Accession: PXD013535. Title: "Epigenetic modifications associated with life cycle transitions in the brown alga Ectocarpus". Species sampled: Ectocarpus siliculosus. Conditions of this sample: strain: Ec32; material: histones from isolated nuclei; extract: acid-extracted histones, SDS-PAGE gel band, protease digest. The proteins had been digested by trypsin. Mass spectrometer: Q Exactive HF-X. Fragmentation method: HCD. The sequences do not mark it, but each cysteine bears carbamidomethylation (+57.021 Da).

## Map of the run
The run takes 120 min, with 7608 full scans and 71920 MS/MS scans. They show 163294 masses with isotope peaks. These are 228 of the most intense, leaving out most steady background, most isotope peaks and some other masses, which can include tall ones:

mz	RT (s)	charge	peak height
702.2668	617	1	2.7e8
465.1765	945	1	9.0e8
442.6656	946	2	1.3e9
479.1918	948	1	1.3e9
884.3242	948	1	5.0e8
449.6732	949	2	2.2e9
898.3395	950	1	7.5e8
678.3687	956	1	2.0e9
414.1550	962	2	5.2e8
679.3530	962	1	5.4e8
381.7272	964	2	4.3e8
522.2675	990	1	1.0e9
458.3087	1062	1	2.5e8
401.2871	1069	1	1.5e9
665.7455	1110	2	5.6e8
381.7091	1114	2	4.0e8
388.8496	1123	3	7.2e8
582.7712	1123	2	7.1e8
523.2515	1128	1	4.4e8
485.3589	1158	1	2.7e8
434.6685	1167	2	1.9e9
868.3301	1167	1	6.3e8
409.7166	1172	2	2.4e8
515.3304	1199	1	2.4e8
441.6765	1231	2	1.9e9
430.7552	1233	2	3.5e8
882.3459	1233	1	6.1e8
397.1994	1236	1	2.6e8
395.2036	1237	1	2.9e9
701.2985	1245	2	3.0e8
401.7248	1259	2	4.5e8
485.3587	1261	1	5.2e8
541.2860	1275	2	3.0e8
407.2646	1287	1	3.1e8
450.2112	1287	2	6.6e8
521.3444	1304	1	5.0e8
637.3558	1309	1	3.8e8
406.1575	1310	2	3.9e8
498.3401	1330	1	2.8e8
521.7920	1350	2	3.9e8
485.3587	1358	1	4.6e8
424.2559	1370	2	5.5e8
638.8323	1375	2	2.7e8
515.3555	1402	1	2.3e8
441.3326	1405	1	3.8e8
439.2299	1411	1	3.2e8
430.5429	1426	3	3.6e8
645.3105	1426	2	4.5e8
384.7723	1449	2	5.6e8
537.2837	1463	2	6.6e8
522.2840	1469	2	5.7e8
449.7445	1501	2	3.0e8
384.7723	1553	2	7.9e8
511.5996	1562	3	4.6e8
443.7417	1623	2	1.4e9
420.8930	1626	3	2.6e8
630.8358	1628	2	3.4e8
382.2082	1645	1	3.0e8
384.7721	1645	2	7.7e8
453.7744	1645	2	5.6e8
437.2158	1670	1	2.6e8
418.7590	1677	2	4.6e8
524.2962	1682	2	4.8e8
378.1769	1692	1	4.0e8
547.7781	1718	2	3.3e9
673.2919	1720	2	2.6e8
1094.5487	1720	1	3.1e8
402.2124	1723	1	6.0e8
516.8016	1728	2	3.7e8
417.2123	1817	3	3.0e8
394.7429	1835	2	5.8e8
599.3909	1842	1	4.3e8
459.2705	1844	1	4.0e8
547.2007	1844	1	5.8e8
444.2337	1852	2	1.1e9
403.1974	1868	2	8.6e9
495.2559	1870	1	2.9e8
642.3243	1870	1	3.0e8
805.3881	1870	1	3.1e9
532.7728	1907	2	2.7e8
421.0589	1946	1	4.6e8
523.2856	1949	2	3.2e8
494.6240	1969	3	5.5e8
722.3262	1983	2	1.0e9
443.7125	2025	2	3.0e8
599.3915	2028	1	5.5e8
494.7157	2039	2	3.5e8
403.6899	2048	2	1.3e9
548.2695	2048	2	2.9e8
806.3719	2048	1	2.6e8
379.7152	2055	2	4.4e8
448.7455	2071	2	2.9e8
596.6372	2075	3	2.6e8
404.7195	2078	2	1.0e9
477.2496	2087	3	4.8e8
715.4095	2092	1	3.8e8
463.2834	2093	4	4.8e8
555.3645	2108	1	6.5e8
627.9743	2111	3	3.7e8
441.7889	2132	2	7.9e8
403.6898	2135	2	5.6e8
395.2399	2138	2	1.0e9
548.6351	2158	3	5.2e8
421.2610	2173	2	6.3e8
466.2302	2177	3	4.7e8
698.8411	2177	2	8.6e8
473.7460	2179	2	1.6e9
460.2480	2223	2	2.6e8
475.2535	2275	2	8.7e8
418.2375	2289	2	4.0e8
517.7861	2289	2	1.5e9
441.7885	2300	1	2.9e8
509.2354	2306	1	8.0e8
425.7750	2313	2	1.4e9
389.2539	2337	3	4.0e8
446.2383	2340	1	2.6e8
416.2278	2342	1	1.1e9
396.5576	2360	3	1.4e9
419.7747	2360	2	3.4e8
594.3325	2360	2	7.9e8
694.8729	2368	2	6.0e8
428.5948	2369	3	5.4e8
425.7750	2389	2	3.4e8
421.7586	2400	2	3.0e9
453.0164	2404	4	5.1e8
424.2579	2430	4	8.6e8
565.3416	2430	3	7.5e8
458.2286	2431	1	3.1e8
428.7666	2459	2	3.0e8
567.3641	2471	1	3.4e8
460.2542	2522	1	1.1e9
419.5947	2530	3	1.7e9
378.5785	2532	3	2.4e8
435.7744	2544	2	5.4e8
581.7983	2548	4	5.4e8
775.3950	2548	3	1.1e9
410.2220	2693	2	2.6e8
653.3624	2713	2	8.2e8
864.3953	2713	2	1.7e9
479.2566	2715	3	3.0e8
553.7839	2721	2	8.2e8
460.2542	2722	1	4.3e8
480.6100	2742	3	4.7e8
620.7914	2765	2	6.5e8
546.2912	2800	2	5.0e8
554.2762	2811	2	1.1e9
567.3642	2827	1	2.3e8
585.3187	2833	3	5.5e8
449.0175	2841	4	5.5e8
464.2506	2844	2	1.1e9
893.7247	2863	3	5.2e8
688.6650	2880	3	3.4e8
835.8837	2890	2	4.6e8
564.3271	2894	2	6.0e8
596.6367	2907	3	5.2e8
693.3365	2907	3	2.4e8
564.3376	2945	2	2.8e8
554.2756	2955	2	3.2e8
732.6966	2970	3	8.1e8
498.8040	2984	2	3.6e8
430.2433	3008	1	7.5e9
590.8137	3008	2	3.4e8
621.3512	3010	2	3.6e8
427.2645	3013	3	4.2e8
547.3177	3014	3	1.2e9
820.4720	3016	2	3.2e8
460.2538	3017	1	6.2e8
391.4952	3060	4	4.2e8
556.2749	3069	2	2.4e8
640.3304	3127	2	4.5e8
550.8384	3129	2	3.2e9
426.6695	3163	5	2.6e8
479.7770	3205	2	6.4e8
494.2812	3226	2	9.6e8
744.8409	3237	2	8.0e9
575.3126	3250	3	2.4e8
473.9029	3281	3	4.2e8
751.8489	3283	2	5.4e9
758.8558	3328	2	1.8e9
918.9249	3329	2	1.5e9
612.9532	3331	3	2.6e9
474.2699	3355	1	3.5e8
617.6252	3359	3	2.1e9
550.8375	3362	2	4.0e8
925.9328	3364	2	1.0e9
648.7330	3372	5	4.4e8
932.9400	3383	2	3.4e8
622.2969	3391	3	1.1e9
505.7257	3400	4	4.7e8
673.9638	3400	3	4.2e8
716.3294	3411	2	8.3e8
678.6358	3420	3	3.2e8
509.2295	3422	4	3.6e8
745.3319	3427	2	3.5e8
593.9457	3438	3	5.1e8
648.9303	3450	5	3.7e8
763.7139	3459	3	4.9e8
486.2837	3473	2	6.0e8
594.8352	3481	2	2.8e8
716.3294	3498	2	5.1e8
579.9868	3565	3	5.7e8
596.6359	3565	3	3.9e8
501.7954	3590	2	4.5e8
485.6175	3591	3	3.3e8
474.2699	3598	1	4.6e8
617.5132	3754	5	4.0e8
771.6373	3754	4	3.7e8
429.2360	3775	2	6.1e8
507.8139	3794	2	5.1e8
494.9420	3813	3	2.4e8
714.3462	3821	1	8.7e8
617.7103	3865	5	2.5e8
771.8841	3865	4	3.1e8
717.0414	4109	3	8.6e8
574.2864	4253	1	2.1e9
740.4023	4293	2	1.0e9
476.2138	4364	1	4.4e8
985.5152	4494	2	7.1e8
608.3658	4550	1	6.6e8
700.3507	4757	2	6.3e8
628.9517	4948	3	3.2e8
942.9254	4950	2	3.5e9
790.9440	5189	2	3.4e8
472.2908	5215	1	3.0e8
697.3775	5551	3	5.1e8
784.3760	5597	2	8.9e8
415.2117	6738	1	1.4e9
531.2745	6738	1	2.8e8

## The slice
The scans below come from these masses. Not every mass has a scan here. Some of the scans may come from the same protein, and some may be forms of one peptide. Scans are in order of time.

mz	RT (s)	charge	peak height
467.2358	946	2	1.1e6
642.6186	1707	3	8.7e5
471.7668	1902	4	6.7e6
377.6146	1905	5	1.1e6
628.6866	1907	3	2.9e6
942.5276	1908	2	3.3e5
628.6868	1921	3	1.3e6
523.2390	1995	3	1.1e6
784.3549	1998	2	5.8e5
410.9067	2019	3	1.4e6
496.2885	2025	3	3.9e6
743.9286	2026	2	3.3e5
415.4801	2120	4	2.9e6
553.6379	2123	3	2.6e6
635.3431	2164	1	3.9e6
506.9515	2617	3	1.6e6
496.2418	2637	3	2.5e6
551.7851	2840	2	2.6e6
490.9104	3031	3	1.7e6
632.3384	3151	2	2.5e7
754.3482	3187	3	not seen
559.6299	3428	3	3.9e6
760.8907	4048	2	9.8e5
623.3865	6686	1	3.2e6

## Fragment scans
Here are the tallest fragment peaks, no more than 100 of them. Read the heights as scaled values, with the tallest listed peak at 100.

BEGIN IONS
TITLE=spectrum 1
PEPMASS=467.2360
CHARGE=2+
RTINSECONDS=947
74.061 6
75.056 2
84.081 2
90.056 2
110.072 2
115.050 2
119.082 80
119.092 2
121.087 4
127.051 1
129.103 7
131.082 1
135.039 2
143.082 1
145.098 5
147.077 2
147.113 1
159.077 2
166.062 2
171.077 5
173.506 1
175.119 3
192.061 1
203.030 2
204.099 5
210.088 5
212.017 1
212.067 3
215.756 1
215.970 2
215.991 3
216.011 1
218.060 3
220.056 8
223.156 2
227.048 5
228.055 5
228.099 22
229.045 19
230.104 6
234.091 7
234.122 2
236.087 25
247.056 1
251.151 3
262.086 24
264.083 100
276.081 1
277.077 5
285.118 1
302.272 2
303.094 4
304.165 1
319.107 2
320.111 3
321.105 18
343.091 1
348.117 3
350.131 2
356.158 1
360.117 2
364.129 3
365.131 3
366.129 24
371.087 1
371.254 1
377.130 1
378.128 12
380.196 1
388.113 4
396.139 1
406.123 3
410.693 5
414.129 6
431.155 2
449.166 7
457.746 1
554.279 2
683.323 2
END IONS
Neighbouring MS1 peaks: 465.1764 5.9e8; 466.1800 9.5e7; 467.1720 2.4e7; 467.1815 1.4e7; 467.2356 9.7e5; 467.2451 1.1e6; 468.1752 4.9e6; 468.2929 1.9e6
Assigned peaks: y1 +R = 175.119; y5 = 554.279; y6 +E = 683.323; y7++ +H = 410.693; b2 +LH = 251.151; b3 +E = 380.196; a2 = 223.156; H immonium = 110.072
Best hit: LHEQGHGR
Probability: 0.25
Source protein: PhoD-like phosphatase metallophosphatase domain-containing protein (Esi_0166_0065, D7FMC9), if the peptide is right

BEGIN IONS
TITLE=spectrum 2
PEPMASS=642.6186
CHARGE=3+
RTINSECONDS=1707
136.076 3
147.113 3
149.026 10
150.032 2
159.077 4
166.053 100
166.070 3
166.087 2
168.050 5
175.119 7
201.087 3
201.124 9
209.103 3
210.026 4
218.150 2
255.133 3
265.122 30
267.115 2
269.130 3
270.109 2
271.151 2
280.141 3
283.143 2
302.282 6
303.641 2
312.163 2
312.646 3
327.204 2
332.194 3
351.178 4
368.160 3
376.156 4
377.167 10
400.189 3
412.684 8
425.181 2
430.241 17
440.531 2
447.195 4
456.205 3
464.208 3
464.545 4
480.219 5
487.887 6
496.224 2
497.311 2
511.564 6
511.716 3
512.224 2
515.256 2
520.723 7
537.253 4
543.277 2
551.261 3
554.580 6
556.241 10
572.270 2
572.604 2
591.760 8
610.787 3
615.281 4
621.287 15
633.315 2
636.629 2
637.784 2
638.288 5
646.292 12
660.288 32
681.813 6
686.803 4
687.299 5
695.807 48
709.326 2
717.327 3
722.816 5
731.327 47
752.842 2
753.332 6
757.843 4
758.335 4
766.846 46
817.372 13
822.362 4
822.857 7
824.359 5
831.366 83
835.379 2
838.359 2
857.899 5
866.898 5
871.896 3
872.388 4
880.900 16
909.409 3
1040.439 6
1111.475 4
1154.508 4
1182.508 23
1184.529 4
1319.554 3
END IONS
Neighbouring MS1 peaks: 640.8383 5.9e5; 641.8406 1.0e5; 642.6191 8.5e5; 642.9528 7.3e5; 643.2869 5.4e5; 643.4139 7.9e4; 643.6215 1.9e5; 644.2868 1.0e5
Assigned peaks: y1 +M[Oxidation] = 166.053; y2 +V = 265.122; b2 +NR = 271.151; b3 +E = 400.189; b4 +H = 537.253; b4++ = 269.130; b5++ +S = 312.646; b6 +E = 753.332; b6++ = 377.167; b7 +A = 824.359; b7++ = 412.684; b8++ +S = 456.205; b9 +E = 1040.439; b9++ = 520.723; b10 +A = 1111.475; b10++ = 556.241; b11 +A = 1182.508; b11++ = 591.760; b12++ +H = 660.288; b13++ +A = 695.807; b14++ +A = 731.327; b15++ +A = 766.846; b16++ +E = 831.366; b17++ +V = 880.900; y2-CH4SO = 201.124; y3-H2O = 376.156; y4-H2O = 447.195; y6-CH4SO = 543.277; b5-H2O++ = 303.641; b6-H2O++ = 368.160; b9-H2O++ = 511.716; b13-H2O++ = 686.803; b13-NH3++ = 687.299; b14-NH3++ = 722.816; b15-H2O++ = 757.843; b15-NH3++ = 758.335; b16-H2O++ = 822.362; b16-NH3++ = 822.857; b17-H2O++ = 871.896; b17-NH3++ = 872.388; p-CH4SO+++ = 621.287; internal-AS = 159.077; internal-EA = 201.087; internal-AH = 209.103; internal-AAH = 280.141; internal-AAHA = 351.178
Best hit: NREHSEASEAAHAAAEVM[Oxidation]
Probability: 0.99
Source protein: PhoD-like phosphatase metallophosphatase domain-containing protein (Esi_0166_0065, D7FMC9)

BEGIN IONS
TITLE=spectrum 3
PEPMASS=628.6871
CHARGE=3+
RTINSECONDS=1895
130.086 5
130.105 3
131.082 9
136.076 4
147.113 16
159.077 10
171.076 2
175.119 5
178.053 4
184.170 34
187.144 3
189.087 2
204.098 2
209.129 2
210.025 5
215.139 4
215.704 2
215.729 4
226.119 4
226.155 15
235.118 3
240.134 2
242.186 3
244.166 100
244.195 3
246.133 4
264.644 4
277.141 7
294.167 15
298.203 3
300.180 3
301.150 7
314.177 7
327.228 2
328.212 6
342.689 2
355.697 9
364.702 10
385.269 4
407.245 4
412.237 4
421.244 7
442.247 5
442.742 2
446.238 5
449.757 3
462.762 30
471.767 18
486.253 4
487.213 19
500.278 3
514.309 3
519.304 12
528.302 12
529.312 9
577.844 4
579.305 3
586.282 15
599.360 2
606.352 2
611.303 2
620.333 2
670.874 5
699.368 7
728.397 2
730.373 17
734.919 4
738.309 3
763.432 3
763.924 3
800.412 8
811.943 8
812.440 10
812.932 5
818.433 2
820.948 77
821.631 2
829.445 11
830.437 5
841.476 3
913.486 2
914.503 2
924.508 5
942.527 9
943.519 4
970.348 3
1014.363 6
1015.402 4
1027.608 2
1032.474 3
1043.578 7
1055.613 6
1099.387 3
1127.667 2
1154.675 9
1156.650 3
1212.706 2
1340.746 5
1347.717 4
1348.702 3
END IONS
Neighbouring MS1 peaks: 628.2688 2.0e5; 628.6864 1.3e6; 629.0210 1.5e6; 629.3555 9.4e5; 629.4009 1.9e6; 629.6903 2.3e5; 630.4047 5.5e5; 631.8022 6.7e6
Assigned peaks: y1 +K = 147.113; y2 +P = 244.166; y7 = 730.373; y8 +V = 829.445; y10 +TL = 1043.578; y11 +L = 1156.650; b2 +HR = 294.167; b4++ +PH = 264.644; b5++ +V = 314.177; b6 +T = 728.397; b6++ = 364.702; b7 +L = 841.476; b7++ = 421.244; b8 +T = 942.527; b8++ = 471.767; b9 +L = 1055.613; b9++ = 528.302; b10 +V = 1154.675; b10++ = 577.844; b11++ +G = 606.352; b12 +E = 1340.746; b12++ = 670.874; b13++ +K = 734.919; b14++ +G = 763.432; b15++ +D = 820.948; y1-NH3 = 130.086; y2-H2O = 226.155; b2-NH3 = 277.141; b6-H2O++ = 355.697; b7-H2O++ = 412.237; b8-H2O = 924.508; b8-H2O++ = 462.762; b9-H2O++ = 519.304; b15-H2O++ = 811.943; b15-NH3++ = 812.440; internal-TL-CO = 187.144; internal-TL = 215.139; internal-PH = 235.118; internal-KGD = 301.150
Best hit: HRPHVTLTLVGEKGDPK
Probability: 0.99
Source protein: PhoD-like phosphatase metallophosphatase domain-containing protein (Esi_0166_0065, D7FMC9)

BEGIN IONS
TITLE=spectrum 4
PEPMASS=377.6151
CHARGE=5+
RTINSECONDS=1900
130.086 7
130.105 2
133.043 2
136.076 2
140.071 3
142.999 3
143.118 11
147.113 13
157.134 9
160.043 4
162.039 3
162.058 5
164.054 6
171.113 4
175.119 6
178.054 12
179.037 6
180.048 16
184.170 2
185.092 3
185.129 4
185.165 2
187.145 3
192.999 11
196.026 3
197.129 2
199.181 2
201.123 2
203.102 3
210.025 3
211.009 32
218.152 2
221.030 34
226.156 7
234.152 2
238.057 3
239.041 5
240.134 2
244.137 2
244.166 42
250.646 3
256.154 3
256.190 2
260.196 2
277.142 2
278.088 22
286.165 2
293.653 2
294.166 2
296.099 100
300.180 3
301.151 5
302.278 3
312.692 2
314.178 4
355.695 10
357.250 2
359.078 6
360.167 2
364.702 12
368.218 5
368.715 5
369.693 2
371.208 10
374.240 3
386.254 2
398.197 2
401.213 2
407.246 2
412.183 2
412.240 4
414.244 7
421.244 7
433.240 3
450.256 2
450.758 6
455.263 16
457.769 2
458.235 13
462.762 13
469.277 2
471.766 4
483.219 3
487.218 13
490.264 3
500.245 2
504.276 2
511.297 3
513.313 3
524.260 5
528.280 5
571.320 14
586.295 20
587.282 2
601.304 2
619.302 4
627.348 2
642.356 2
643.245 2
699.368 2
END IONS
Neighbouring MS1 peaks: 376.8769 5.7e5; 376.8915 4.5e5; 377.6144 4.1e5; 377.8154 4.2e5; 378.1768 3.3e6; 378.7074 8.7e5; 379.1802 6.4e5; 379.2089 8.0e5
The same neutral mass as scan 3, in a different charge state and at about the same time. Recurring here: that scan's b2, b5++, b6++, b7++, b8++, y1 and y2.
Assigned peaks: y1 +K = 147.113; y2 +P = 244.166; b2 +HR = 294.166; b4 +PH = 528.280; b5 +V = 627.348; b5++ = 314.178; b6++ +T = 364.702; b7++ +L = 421.244; b8++ +T = 471.766; y1-NH3 = 130.086; y2-H2O = 226.156; b2-NH3 = 277.142; b6-H2O++ = 355.695; b7-H2O++ = 412.240; b8-H2O++ = 462.762
Best hit: HRPHVTLTLVGEKGDPK
Probability: 0.99
Source protein: PhoD-like phosphatase metallophosphatase domain-containing protein (Esi_0166_0065, D7FMC9)

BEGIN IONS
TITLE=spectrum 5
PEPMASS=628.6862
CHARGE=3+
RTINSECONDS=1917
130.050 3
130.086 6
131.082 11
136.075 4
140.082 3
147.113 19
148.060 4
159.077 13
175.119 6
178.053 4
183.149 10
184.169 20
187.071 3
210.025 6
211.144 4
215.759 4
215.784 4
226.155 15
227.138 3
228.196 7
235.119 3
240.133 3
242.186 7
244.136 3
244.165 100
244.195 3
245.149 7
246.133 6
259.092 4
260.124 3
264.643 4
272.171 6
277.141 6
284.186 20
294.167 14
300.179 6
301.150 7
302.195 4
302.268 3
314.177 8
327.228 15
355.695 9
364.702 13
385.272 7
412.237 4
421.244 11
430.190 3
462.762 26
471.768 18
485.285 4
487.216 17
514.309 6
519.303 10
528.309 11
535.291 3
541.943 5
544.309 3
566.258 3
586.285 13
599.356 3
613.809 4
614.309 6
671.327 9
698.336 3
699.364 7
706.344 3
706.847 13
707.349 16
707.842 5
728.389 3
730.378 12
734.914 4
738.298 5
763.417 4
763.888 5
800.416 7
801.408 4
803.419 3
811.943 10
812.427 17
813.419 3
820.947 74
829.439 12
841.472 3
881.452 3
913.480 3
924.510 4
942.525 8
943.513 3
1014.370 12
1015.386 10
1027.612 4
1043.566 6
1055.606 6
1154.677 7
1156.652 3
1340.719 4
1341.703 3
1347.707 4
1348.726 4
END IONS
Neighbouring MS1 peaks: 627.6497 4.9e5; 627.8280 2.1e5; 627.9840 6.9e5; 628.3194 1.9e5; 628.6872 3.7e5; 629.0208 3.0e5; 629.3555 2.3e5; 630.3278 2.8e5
Same neutral mass as scan 4, in a different charge state and at about the same time. The peaks in common include scan 4's b2, b5++, b6++, b7++, b8++, y1 and y2.
Assigned peaks: y1 +K = 147.113; y2 +P = 244.165; y5 +KGD = 544.309; y7 +GE = 730.378; y8 +V = 829.439; y10 +TL = 1043.566; y11 +L = 1156.652; b2 +HR = 294.167; b4++ +PH = 264.643; b5++ +V = 314.177; b6 +T = 728.389; b6++ = 364.702; b7 +L = 841.472; b7++ = 421.244; b8 +T = 942.525; b8++ = 471.768; b9 +L = 1055.606; b9++ = 528.309; b10 +V = 1154.677; b13++ +GEK = 734.914; b15++ +GD = 820.947; y1-NH3 = 130.086; y2-H2O = 226.155; y2-NH3 = 227.138; b2-NH3 = 277.141; b6-H2O++ = 355.695; b7-H2O++ = 412.237; b8-H2O = 924.510; b8-H2O++ = 462.762; b9-H2O++ = 519.303; b15-H2O++ = 811.943; a9 = 1027.612; internal-GE-CO = 159.077; internal-GE = 187.071; internal-PH = 235.119; internal-KGD = 301.150; internal-EKGD = 430.190
Best hit: HRPHVTLTLVGEKGDPK
Probability: 0.99
Source protein: PhoD-like phosphatase metallophosphatase domain-containing protein (Esi_0166_0065, D7FMC9)

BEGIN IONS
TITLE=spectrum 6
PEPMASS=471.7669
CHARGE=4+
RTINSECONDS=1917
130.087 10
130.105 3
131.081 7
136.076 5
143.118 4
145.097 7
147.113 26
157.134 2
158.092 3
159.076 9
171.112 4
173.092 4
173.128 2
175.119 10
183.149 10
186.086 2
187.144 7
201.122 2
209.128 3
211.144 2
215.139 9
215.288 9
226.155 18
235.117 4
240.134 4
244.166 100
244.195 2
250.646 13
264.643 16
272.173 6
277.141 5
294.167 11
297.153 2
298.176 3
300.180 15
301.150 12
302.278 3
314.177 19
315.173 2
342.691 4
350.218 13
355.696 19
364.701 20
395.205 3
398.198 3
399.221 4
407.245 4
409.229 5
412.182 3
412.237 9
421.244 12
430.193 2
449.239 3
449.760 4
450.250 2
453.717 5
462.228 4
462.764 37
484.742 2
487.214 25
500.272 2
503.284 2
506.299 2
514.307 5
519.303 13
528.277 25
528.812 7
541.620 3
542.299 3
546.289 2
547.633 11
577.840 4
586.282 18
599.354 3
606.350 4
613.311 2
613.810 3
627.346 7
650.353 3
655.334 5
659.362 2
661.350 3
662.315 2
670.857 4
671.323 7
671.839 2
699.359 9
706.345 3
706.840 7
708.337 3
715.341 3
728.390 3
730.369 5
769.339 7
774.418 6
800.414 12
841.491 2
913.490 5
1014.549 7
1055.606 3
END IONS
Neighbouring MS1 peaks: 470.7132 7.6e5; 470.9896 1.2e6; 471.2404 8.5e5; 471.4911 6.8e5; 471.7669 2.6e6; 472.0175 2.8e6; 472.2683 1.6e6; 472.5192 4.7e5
The same neutral mass as scan 4, in a different charge state and at about the same time. Recurring here: that scan's b2, b4, b5, b5++, b6++, b7++, y1 and y2.
Assigned peaks: y1 +K = 147.113; y2 +P = 244.166; y7 = 730.369; b2 +HR = 294.167; b4 +PH = 528.277; b4++ = 264.643; b5 +V = 627.346; b5++ = 314.177; b6 +T = 728.390; b6++ = 364.701; b7++ +L = 421.244; b9 +TL = 1055.606; b10++ +V = 577.840; b11++ +G = 606.350; b15+++ = 547.633; y1-NH3 = 130.087; y2-H2O = 226.155; y4-H2O = 398.198; y6-H2O = 655.334; b2-NH3 = 277.141; b6-H2O++ = 355.696; b7-H2O++ = 412.237; b8-H2O++ = 462.764; b9-H2O++ = 519.303; a5 = 599.354; internal-VT-CO = 173.128; internal-TL-CO = 187.144; internal-VT = 201.122; internal-TL = 215.139; internal-PH = 235.117; internal-KGD = 301.150; internal-LVGE = 399.221; internal-EKGD = 430.193
Best hit: HRPHVTLTLVGEKGDPK
Probability: 0.99
Source protein: PhoD-like phosphatase metallophosphatase domain-containing protein (Esi_0166_0065, D7FMC9)

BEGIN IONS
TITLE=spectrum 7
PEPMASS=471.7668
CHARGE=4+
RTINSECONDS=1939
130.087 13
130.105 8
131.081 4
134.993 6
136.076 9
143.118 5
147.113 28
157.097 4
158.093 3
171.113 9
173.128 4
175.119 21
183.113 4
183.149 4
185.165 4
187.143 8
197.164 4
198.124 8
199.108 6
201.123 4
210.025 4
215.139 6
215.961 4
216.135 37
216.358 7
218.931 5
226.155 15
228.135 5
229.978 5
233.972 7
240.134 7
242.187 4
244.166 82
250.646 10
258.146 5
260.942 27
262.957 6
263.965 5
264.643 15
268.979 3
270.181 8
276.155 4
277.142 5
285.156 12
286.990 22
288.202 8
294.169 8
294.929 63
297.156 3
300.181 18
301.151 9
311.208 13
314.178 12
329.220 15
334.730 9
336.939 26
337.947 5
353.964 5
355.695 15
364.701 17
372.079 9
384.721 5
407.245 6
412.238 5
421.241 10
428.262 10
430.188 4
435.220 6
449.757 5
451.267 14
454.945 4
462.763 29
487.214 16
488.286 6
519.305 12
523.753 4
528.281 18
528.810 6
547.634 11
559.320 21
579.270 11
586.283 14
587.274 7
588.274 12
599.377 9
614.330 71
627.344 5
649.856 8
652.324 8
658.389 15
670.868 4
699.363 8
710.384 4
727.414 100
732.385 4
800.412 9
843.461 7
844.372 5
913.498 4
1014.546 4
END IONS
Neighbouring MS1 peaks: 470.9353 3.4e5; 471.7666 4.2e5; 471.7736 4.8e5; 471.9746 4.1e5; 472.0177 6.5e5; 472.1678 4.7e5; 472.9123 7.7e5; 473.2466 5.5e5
The same precursor as scan 6 and at about the same time. The peaks in common include that scan's b4++, b5, b5++, b6++, b7++, b15+++, y1 and y2.
Assigned peaks: y1 +K = 147.113; y2 +P = 244.166; b2 +HR = 294.169; b4 +PH = 528.281; b4++ = 264.643; b5 +V = 627.344; b5++ = 314.178; b6++ +T = 364.701; b7++ +L = 421.241; b15+++ = 547.634; y1-NH3 = 130.087; y2-H2O = 226.155; b2-H2O = 276.155; b2-NH3 = 277.142; b6-H2O = 710.384; b6-H2O++ = 355.695; b7-H2O++ = 412.238; b8-H2O++ = 462.763; b9-H2O++ = 519.305; internal-LVG = 270.181; internal-KGD = 301.151; internal-HVTL = 451.267
Best hit: HRPHVTLTLVGEKGDPK
Probability: 0.99
Source protein: PhoD-like phosphatase metallophosphatase domain-containing protein (Esi_0166_0065, D7FMC9)

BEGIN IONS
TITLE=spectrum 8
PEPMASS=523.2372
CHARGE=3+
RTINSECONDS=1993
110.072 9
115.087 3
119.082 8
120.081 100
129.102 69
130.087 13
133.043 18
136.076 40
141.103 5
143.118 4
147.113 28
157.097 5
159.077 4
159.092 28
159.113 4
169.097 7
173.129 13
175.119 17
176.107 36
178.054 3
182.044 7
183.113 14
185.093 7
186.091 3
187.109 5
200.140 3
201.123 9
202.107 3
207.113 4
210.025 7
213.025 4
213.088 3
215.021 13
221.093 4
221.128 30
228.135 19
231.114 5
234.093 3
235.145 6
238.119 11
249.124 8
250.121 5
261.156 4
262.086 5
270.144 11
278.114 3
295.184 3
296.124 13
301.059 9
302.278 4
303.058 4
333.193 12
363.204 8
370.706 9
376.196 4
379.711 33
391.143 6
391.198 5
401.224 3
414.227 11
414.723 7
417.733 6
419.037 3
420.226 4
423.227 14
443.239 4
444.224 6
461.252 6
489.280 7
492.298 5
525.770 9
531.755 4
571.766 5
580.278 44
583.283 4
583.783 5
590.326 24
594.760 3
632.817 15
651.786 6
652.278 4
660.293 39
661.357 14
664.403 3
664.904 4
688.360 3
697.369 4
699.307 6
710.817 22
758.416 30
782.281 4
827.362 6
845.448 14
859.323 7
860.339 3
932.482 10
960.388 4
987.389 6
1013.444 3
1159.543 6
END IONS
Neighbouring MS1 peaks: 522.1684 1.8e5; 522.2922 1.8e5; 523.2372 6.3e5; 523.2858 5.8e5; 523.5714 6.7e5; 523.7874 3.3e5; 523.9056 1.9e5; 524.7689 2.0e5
Assigned peaks: y1 +K = 147.113; y2 +W = 333.193; y3 +Q = 461.252; y8++ = 531.755; y9 +P = 1159.543; y9++ = 580.278; y10++ +C = 660.293; y11++ +T = 710.817; b2 +FT = 249.124; y1-H2O = 129.102; y1-NH3 = 130.087; y3-H2O = 443.239; y3-NH3 = 444.224; y9-NH3++ = 571.766; y10-NH3++ = 651.786; b2-H2O = 231.114; b3-H2O = 391.143; a2 = 221.128; internal-PSRDQD = 699.307; F immonium = 120.081; C(cam) immonium = 133.043; W immonium = 159.092
Best hit: FTCPSRDQDQWK
Probability: 0.99
Source protein: PhoD-like phosphatase metallophosphatase domain-containing protein (Esi_0166_0065, D7FMC9)
Apparently also in the isolation window: LSSPATLNSR, 2+, precursor 523.29. Ions: y1 = 175.119; b2 = 201.123; y3 = 376.196; y4 = 489.280; y5 = 590.326; y7 = 758.416; y8 = 845.448; y9 = 932.482

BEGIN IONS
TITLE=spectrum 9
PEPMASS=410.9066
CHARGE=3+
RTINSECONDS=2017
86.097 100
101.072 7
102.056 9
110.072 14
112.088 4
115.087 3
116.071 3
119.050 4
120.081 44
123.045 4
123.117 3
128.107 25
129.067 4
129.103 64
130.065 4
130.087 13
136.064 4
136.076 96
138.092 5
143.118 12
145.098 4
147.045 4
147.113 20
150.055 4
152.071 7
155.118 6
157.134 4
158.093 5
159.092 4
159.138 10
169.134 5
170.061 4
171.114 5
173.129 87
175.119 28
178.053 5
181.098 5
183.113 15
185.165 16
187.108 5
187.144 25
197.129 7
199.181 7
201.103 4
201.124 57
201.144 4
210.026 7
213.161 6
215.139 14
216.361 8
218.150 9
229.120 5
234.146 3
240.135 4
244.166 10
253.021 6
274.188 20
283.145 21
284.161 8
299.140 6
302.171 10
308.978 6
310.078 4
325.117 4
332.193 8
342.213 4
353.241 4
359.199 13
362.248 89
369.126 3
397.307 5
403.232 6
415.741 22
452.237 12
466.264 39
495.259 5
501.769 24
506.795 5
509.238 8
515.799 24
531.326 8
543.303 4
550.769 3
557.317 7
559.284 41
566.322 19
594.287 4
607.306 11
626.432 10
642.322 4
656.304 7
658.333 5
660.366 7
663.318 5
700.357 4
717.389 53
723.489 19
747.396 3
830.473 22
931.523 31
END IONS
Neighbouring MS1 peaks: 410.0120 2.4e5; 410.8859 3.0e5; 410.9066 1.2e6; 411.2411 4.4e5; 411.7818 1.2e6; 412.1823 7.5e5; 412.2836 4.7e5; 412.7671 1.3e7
Assigned peaks: y1 +R = 175.119; y2 +V = 274.188; y3 +E = 403.232; y4 +K = 531.326; y5 +E = 660.366; y6 +G = 717.389; y6++ = 359.199; y7 +I = 830.473; y7++ = 415.741; y8 +T = 931.523; y8++ = 466.264; y9++ +V = 515.799; y10++ +T = 566.322; b2 +VT = 201.124; y1-NH3 = 158.093; y6-NH3 = 700.357; y9-H2O++ = 506.795; y10-H2O++ = 557.317; b2-H2O = 183.113; a2 = 173.129; internal-TVT-H2O = 284.161; internal-TVT = 302.171; L/I immonium = 86.097; E immonium = 102.056; R-NH3 immonium = 112.088
Best hit: VTVTIGEKEVR
Probability: 0.99
Source protein: PhoD-like phosphatase metallophosphatase domain-containing protein (Esi_0166_0065, D7FMC9)

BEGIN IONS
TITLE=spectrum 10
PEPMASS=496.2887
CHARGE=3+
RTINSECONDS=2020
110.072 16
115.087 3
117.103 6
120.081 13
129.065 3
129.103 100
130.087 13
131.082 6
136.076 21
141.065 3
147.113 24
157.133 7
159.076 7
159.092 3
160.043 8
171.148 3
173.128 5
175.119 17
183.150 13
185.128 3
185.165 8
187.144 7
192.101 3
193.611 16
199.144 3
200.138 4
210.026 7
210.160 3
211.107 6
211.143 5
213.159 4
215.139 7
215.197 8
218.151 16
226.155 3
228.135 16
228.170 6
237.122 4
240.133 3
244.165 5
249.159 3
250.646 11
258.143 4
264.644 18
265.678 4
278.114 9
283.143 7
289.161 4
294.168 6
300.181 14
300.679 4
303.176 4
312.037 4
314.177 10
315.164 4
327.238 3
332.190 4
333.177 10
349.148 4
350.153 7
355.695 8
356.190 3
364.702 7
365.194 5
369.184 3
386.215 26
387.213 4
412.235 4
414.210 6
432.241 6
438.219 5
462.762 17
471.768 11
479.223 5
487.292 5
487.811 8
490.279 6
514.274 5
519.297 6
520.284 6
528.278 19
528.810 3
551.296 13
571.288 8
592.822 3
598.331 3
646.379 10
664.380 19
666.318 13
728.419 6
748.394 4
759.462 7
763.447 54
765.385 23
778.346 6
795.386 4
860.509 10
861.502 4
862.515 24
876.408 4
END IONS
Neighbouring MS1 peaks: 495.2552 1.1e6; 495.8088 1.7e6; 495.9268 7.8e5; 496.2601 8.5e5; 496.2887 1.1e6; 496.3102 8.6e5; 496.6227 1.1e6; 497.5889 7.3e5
Compared with scan 5, this peptide measures about 397.19 Da lighter. Shared peaks include that scan's b2, b4++, b5++, b6++, b8++ and y1. Moved by the same mass: scan 5's y7 to 333.177 (y3 here), y8 to 432.241 (y4 here), y10 to 646.379 (y6 here), y11 to 759.462 (y7 here).
Assigned peaks: y1 +K = 147.113; y3 +GE = 333.177; y4 +V = 432.241; y6 +TL = 646.379; y7 +L = 759.462; y8 +T = 860.509; b2 +HR = 294.168; b4 +PH = 528.278; b4++ = 264.644; b5++ +V = 314.177; b6++ +T = 364.702; b8++ +LT = 471.768; y1-H2O = 129.103; y1-NH3 = 130.087; y2-H2O = 258.143; y3-H2O = 315.164; b6-H2O++ = 355.695; b6-NH3++ = 356.190; b7-H2O++ = 412.235; b8-H2O++ = 462.762; H immonium = 110.072
Best hit: HRPHVTLTLVGEK
Probability: 0.99
Source protein: PhoD-like phosphatase metallophosphatase domain-containing protein (Esi_0166_0065, D7FMC9)
Apparently also in the isolation window: LYHLASAGTGGAPGGR, 3+, precursor 495.59. Ions: y1 = 175.119; y3 = 289.161; y4 = 386.215; y6 = 514.274; b5 = 598.331

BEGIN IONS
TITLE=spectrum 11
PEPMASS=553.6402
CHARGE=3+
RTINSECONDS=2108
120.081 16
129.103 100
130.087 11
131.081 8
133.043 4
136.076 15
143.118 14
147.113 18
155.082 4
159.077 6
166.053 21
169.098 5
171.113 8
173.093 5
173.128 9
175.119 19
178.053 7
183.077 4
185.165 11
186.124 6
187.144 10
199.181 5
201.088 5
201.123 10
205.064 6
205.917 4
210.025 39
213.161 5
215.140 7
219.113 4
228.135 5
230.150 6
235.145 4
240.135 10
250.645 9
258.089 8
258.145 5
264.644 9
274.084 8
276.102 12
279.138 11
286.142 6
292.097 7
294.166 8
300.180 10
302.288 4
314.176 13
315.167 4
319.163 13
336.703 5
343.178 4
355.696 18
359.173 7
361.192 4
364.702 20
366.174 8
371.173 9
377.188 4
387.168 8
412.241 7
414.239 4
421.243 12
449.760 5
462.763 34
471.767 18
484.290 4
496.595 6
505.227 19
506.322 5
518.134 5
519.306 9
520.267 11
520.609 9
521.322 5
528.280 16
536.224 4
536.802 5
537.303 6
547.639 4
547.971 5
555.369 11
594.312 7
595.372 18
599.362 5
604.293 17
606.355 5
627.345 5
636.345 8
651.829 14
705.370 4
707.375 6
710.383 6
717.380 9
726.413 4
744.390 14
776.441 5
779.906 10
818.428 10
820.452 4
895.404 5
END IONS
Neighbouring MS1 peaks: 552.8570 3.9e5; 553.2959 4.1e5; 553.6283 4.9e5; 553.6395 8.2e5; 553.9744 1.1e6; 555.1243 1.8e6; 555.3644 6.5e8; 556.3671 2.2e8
Compared with scan 10, this peptide measures about 172.05 Da heavier. Recurring here: scan 10's b2, b4, b4++, b5++, b6++ and b8++. Moved by the same mass: that scan's y1 to 319.163 (y3 here), y3 to 505.227 (y5 here), y4 to 604.293 (y6 here), y6 to 818.428 (y8 here).
Assigned peaks: y3 +KGD = 319.163; y5 +GE = 505.227; y6 +V = 604.293; y7 +L = 717.380; y8 +T = 818.428; b2 +HR = 294.166; b4 +PH = 528.280; b4++ = 264.644; b5 +V = 627.345; b5++ = 314.176; b6++ +T = 364.702; b7++ +L = 421.243; b8++ +T = 471.767; b11++ +LVG = 606.355; b6-H2O = 710.383; b6-H2O++ = 355.696; b7-H2O++ = 412.241; b8-H2O++ = 462.763; b9-H2O++ = 519.306; b13-NH3++ = 726.413; p-H2O+++ = 547.639; internal-VGE = 286.142; internal-GEK = 315.167; internal-VGEK = 414.239; p-H2O+++ isotope = 547.971
Best hit: HRPHVTLTLVGEKGD
Probability: 0.99
Source protein: PhoD-like phosphatase metallophosphatase domain-containing protein (Esi_0166_0065, D7FMC9)

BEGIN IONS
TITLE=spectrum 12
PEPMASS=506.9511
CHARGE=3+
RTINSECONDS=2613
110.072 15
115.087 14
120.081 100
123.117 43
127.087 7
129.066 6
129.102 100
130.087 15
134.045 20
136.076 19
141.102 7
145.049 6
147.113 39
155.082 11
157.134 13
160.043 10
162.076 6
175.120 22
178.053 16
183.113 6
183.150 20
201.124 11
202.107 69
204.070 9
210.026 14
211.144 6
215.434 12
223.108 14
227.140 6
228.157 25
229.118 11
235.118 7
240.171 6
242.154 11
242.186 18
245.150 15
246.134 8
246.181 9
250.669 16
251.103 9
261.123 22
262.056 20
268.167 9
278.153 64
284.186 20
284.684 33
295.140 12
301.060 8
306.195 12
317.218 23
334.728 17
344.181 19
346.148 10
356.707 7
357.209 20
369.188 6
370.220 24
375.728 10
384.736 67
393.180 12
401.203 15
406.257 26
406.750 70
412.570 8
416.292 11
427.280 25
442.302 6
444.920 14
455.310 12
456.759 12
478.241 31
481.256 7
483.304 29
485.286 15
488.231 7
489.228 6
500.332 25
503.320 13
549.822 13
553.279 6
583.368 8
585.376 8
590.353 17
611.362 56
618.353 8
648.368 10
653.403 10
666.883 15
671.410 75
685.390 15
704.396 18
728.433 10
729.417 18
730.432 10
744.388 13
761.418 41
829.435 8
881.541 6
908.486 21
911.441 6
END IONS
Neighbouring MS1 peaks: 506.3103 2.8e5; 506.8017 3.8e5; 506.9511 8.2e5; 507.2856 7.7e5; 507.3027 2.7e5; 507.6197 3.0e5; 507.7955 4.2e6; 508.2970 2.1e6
Assigned peaks: y1 +K = 147.113; y3 +GL = 317.218; y4 +V = 416.292; y5 +S = 503.320; y6 +S = 590.353; y7 +N = 704.396; y8 +G = 761.418; y9 +F = 908.486; b3 +VRN = 370.220; b4 +L = 483.304; b4++ = 242.154; b5 +Q = 611.362; y1-H2O = 129.102; y1-NH3 = 130.087; y2-H2O = 242.186; y8-NH3 = 744.388; b2-NH3++ = 120.081; a4 = 455.310; a5 = 583.368
Best hit: VRNLQFGNSSVGLK
Probability: 0.99
Source protein: PhoD-like phosphatase metallophosphatase domain-containing protein (Esi_0166_0065, D7FMC9)

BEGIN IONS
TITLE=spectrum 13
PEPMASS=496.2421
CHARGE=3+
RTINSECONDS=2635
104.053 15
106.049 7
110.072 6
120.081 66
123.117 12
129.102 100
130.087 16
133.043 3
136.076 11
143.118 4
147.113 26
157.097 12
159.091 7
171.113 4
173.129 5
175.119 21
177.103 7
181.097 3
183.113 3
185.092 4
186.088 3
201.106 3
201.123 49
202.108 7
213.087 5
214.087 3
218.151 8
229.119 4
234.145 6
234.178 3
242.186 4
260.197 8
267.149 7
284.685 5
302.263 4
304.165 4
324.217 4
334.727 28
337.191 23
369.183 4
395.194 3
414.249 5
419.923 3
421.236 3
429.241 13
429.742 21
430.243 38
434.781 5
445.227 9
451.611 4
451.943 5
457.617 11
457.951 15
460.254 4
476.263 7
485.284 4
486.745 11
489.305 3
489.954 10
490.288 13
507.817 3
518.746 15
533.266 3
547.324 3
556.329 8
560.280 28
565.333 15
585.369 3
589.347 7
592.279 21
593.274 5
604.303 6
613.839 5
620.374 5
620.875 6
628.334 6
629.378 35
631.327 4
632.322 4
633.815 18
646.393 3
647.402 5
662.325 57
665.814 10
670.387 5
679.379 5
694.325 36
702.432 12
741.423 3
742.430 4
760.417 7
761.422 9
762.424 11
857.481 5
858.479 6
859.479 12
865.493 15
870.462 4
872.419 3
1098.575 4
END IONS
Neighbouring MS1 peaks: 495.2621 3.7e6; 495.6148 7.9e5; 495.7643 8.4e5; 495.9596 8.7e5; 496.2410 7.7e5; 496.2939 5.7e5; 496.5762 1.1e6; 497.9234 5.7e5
Assigned peaks: y1 +R = 175.119; y5++ = 337.191; y7++ +TD = 445.227; y8++ +M[Oxidation] = 518.746; y10++ +FF = 665.814; y11++ +G = 694.325; b2 +VG = 157.097; b3 +F = 304.165; b10++ = 592.279; y7-NH3 = 872.419; y8-CH4SO++ = 486.745; y10-CH4SO++ = 633.815; y11-CH4SO++ = 662.325; a2 = 129.102; M immonium = 104.053; F immonium = 120.081
Best hit: VGFFM[Oxidation]TDNRVER
Probability: 0.99
Source protein: PhoD-like phosphatase metallophosphatase domain-containing protein (Esi_0166_0065, D7FMC9)

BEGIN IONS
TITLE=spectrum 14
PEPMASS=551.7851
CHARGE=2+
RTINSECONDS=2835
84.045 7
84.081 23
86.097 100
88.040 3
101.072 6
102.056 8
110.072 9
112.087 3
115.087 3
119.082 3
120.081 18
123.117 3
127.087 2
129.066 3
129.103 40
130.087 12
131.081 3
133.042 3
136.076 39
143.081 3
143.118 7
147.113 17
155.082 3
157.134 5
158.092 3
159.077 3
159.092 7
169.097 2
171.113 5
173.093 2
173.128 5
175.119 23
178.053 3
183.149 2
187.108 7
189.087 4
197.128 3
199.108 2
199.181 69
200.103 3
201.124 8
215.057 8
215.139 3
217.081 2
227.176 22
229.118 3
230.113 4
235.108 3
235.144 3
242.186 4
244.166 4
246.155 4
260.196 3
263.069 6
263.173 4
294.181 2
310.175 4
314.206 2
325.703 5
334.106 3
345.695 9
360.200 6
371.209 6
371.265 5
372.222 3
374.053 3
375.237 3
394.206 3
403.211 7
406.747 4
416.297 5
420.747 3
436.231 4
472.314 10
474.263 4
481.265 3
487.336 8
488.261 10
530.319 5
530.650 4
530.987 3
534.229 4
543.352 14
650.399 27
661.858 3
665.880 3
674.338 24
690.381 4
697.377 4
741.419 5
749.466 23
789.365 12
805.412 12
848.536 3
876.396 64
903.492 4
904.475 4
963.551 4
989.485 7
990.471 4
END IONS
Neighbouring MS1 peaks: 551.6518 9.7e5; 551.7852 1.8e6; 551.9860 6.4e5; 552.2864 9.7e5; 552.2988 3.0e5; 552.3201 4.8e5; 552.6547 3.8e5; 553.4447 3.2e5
Assigned peaks: y1 +R = 175.119; y2 +A = 246.155; y3 +N = 360.200; y4 +Q = 488.261; y5 +W = 674.338; y6 +D = 789.365; y7 +S = 876.396; y8 +L = 989.485; b2 +LL = 227.176; b3 +S = 314.206; y1-NH3 = 158.092; a2 = 199.181; Q-NH3 immonium = 84.045; L/I immonium = 86.097; D immonium = 88.040; Q immonium = 101.072; R-NH3 immonium = 112.087; W immonium = 159.092
Best hit: LLSDWQNAR
Probability: 0.99
Source protein: PhoD-like phosphatase metallophosphatase domain-containing protein (Esi_0166_0065, D7FMC9)

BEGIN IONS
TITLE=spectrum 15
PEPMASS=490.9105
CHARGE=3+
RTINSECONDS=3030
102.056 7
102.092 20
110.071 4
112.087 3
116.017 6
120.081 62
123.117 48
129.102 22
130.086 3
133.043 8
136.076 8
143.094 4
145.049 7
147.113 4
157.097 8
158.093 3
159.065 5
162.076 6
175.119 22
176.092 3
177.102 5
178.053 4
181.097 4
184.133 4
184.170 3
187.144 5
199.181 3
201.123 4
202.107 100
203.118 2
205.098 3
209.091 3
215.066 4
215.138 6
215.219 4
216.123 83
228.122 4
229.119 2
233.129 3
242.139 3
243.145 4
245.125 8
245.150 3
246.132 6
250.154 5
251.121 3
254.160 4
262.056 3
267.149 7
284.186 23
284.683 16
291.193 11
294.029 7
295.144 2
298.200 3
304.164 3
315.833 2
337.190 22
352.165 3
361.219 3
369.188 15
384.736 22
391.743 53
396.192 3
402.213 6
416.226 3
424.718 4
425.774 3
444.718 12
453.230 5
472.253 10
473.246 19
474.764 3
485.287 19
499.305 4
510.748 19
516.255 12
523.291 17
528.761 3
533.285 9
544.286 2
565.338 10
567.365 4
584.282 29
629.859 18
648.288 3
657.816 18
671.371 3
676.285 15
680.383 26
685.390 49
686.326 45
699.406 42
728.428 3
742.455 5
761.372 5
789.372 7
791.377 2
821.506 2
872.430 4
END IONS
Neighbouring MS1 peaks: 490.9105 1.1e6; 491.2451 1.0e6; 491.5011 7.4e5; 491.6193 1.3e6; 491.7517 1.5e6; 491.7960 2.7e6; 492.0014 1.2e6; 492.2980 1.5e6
Against scan 13, this peptide measures about 15.99 Da lighter. Recurring here: that scan's b2, b3, y1 and y5++. Shifted by that mass, divided by the ion's charge: scan 13's b10++ to 584.282, y8++ to 510.748, y10++ to 657.816, y11++ to 686.326.
Assigned peaks: y1 +R = 175.119; y5++ = 337.190; y8++ +MTD = 510.748; y10++ +FF = 657.816; y11++ +G = 686.326; b2 +VG = 157.097; b3 +F = 304.164; b10++ = 584.282; y1-NH3 = 158.093; y7-NH3 = 872.430; a2 = 129.102; internal-GFF = 352.165; E immonium = 102.056; R-NH3 immonium = 112.087; F immonium = 120.081
Best hit: VGFFMTDNRVER
Probability: 0.99
Source protein: PhoD-like phosphatase metallophosphatase domain-containing protein (Esi_0166_0065, D7FMC9)

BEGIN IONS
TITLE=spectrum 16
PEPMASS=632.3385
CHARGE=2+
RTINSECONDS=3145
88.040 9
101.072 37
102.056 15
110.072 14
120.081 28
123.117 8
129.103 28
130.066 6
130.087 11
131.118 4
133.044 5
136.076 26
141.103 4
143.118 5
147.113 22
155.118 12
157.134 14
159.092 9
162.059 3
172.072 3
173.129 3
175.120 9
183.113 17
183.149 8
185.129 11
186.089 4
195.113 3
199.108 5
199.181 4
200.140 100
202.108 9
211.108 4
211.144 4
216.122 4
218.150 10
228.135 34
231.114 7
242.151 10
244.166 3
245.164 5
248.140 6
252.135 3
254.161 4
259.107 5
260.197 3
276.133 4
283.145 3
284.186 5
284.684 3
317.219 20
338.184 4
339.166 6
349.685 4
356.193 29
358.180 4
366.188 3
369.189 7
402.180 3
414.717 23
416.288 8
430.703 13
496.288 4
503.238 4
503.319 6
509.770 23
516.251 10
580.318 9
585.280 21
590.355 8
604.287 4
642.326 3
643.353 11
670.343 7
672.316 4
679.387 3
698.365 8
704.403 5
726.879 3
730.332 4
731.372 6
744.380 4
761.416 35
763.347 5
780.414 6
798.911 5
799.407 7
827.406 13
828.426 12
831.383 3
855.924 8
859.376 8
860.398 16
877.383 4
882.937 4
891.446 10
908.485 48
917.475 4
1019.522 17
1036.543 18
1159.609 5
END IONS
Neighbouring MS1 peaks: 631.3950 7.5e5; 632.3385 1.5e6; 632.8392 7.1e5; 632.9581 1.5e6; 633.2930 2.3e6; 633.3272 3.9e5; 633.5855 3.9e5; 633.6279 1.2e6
Relative to scan 12, the neutral mass is about 255.17 Da lighter. Recurring here: scan 12's y1, y3, y4, y5, y6, y8 and y9. Shifted by that mass: that scan's b4 to 228.135 (b2 here), b5 to 356.193 (b3 here).
Assigned peaks: y1 +K = 147.113; y2 +L = 260.197; y3 +G = 317.219; y4 +V = 416.288; y5 +S = 503.319; y6 +S = 590.355; y8 +GN = 761.416; y9 +F = 908.485; y10 +Q = 1036.543; b2 +NL = 228.135; b3 +Q = 356.193; y1-H2O = 129.103; y1-NH3 = 130.087; y10-NH3 = 1019.522; y10-H2O++ = 509.770; b2-NH3 = 211.108; b3-H2O = 338.184; b3-NH3 = 339.166; a2 = 200.140; internal-GN = 172.072; internal-LQ = 242.151; internal-QF-CO = 248.140; internal-QF = 276.133; Q immonium = 101.072; F immonium = 120.081
Best hit: NLQFGNSSVGLK
Probability: 0.99
Source protein: PhoD-like phosphatase metallophosphatase domain-containing protein (Esi_0166_0065, D7FMC9)

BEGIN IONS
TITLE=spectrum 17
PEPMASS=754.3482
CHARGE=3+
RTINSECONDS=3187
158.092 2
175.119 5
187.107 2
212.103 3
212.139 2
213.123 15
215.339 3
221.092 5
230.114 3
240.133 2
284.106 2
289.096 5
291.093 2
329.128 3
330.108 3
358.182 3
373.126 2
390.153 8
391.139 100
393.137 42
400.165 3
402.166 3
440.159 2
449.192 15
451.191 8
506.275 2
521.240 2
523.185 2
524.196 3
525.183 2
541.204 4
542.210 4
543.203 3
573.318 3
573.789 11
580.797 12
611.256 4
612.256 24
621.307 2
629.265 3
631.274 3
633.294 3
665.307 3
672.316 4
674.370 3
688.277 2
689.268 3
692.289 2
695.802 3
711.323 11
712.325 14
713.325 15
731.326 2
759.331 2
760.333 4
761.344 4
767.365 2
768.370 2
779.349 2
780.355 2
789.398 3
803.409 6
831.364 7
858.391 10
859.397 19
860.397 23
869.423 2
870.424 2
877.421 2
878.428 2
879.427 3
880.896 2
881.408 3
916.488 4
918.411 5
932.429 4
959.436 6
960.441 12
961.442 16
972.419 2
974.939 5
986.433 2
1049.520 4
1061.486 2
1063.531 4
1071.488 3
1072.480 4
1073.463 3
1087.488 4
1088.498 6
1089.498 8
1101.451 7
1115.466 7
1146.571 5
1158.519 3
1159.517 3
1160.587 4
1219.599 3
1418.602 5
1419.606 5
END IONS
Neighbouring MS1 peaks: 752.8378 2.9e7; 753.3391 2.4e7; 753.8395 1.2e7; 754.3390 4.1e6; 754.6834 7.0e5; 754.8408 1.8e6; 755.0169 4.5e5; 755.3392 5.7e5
Assigned peaks: y2 +PP = 213.123; y9 = 870.424; b13++ = 695.802; b14++ +A = 731.326; b16++ +AE = 831.364; b17++ +V = 880.896; b19++ +MG = 974.939; y20-H2O++ = 986.433
Best hit: NREHSEASEAAHAAAEVMGVPP picked at isotope +1
Probability: 0.45
Source protein: PhoD-like phosphatase metallophosphatase domain-containing protein (Esi_0166_0065, D7FMC9), if the peptide is right

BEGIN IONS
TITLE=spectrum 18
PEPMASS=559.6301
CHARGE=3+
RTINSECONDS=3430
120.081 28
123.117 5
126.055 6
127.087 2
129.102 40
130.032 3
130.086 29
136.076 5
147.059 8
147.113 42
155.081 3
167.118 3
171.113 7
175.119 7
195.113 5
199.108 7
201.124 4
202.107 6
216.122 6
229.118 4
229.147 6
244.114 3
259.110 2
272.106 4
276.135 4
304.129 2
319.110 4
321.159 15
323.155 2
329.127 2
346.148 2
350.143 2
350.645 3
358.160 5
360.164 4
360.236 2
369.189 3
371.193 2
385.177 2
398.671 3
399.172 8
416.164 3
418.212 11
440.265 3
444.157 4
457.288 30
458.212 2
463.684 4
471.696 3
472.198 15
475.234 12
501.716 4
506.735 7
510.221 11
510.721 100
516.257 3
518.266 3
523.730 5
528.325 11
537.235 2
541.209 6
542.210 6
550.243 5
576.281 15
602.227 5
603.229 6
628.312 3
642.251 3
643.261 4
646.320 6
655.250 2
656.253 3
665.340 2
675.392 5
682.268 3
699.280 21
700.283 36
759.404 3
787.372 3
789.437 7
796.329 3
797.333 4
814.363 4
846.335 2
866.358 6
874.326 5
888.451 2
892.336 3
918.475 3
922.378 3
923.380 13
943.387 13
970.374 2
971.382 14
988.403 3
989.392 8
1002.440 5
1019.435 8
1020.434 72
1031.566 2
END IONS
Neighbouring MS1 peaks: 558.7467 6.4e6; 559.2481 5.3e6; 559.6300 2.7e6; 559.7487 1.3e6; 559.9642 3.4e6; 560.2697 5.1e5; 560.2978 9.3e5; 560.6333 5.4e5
Assigned peaks: y1 +R = 175.119; y3 +GK = 360.236; y4 +P = 457.288; y4++ = 229.147; y5 +A = 528.325; y6 +F = 675.392; y7 +N = 789.437; y8 +E = 918.475; y9 +L = 1031.566; b2 +TP = 199.108; b4 +TA = 371.193; b5 +F = 518.266; b6 +Q = 646.320; b7 +L = 759.404; b8 +E = 888.451; y4-NH3 = 440.265; b6-H2O = 628.312; a2 = 171.113; F immonium = 120.081
Best hit: TPTAFQLENFAPGKR
Probability: 0.99
Source protein: PhoD-like phosphatase metallophosphatase domain-containing protein (Esi_0166_0065, D7FMC9)

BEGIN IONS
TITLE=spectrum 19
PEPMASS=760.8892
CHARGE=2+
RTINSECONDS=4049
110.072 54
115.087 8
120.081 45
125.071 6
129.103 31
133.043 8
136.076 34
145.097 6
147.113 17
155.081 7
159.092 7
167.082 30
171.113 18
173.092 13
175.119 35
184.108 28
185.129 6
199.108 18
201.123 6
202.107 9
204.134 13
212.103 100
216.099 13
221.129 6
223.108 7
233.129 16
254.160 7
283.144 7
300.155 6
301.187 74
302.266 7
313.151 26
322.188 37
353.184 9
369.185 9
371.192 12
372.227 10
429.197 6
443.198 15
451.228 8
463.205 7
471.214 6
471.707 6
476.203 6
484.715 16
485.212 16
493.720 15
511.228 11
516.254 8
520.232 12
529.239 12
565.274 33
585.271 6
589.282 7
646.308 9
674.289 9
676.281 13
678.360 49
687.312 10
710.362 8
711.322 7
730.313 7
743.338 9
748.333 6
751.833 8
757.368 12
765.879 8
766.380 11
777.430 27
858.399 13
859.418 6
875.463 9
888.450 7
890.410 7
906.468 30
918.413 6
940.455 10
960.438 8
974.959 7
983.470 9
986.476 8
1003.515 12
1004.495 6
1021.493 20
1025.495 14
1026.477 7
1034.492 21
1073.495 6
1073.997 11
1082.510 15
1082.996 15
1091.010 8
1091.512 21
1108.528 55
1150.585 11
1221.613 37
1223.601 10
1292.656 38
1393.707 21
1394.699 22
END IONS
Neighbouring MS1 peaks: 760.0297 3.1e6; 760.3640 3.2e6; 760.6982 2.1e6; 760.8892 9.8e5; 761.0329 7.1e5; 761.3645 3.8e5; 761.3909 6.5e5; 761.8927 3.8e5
Relative to scan 18, this peptide measures about 156.10 Da lighter. The peaks in common include that scan's b2, b4 and b8. Shifted by that mass: scan 18's y3 to 204.134 (y2 here), y4 to 301.187 (y3 here), y5 to 372.227 (y4 here), y9 to 875.463 (y8 here).
Assigned peaks: y1 +K = 147.113; y2 +G = 204.134; y3 +P = 301.187; y4 +A = 372.227; y8 = 875.463; y9 +Q = 1003.515; y10 +F = 1150.585; y11 +A = 1221.613; y13++ +PT = 710.362; b2 +TP = 199.108; b3 +T = 300.155; b4 +A = 371.192; b8 = 888.450; y1-H2O = 129.103; b4-H2O = 353.184; a2 = 171.113; F immonium = 120.081
Best hit: TPTAFQLENFAPGK
Probability: 0.99
Source protein: PhoD-like phosphatase metallophosphatase domain-containing protein (Esi_0166_0065, D7FMC9)
Apparently also in the isolation window: PNTSFSNHTALSDEVLNEFR, 3+, precursor 760.03. Ions: y1 = 175.119; b2 = 212.103; b3 = 313.151; y2 = 322.188; y3 = 451.228; y4 = 565.274; y5 = 678.360; y6 = 777.430; y7 = 906.468; y8 = 1021.493; y9 = 1108.528; y11 = 1292.656

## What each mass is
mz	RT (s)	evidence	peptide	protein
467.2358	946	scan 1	LHEQGHGR (only a guess)	PhoD-like phosphatase metallophosphatase domain-containing protein (D7FMC9), if the peptide is right
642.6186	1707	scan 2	NREHSEASEAAHAAAEVM[Oxidation]	PhoD-like phosphatase metallophosphatase domain-containing protein (D7FMC9)
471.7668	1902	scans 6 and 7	HRPHVTLTLVGEKGDPK	PhoD-like phosphatase metallophosphatase domain-containing protein (D7FMC9)
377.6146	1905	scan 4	HRPHVTLTLVGEKGDPK	PhoD-like phosphatase metallophosphatase domain-containing protein (D7FMC9)
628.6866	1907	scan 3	HRPHVTLTLVGEKGDPK	PhoD-like phosphatase metallophosphatase domain-containing protein (D7FMC9)
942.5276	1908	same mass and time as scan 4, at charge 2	HRPHVTLTLVGEKGDPK	PhoD-like phosphatase metallophosphatase domain-containing protein (D7FMC9)
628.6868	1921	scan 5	HRPHVTLTLVGEKGDPK	PhoD-like phosphatase metallophosphatase domain-containing protein (D7FMC9)
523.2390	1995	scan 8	FTCPSRDQDQWK	PhoD-like phosphatase metallophosphatase domain-containing protein (D7FMC9)
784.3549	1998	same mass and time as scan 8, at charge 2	FTCPSRDQDQWK	PhoD-like phosphatase metallophosphatase domain-containing protein (D7FMC9)
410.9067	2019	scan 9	VTVTIGEKEVR	PhoD-like phosphatase metallophosphatase domain-containing protein (D7FMC9)
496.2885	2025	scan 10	HRPHVTLTLVGEK	PhoD-like phosphatase metallophosphatase domain-containing protein (D7FMC9)
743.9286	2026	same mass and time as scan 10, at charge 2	HRPHVTLTLVGEK	PhoD-like phosphatase metallophosphatase domain-containing protein (D7FMC9)
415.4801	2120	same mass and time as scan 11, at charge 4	HRPHVTLTLVGEKGD	PhoD-like phosphatase metallophosphatase domain-containing protein (D7FMC9)
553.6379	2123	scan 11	HRPHVTLTLVGEKGD	PhoD-like phosphatase metallophosphatase domain-containing protein (D7FMC9)
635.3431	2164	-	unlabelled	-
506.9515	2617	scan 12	VRNLQFGNSSVGLK	PhoD-like phosphatase metallophosphatase domain-containing protein (D7FMC9)
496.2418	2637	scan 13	VGFFM[Oxidation]TDNRVER	PhoD-like phosphatase metallophosphatase domain-containing protein (D7FMC9)
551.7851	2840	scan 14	LLSDWQNAR	PhoD-like phosphatase metallophosphatase domain-containing protein (D7FMC9)
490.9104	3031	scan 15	VGFFMTDNRVER	PhoD-like phosphatase metallophosphatase domain-containing protein (D7FMC9)
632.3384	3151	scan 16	NLQFGNSSVGLK	PhoD-like phosphatase metallophosphatase domain-containing protein (D7FMC9)
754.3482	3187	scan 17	NREHSEASEAAHAAAEVMGVPP picked at isotope +1 (only a guess)	PhoD-like phosphatase metallophosphatase domain-containing protein (D7FMC9), if the peptide is right
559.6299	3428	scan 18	TPTAFQLENFAPGKR	PhoD-like phosphatase metallophosphatase domain-containing protein (D7FMC9)
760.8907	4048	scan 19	TPTAFQLENFAPGK	PhoD-like phosphatase metallophosphatase domain-containing protein (D7FMC9)
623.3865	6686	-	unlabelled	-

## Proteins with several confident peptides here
- Scans 2, 3, 4, 5, 6, 7, 8, 9, 10, 11, 12, 13, 14, 15, 16, 18 and 19: 12 peptides of PhoD-like phosphatase metallophosphatase domain-containing protein (Esi_0166_0065, D7FMC9). These scans cover residues 21-35, 38-48, 52-63, 235-246, 331-339 and 433-481 of its 485 residues. Scans 1 and 17 may belong here too.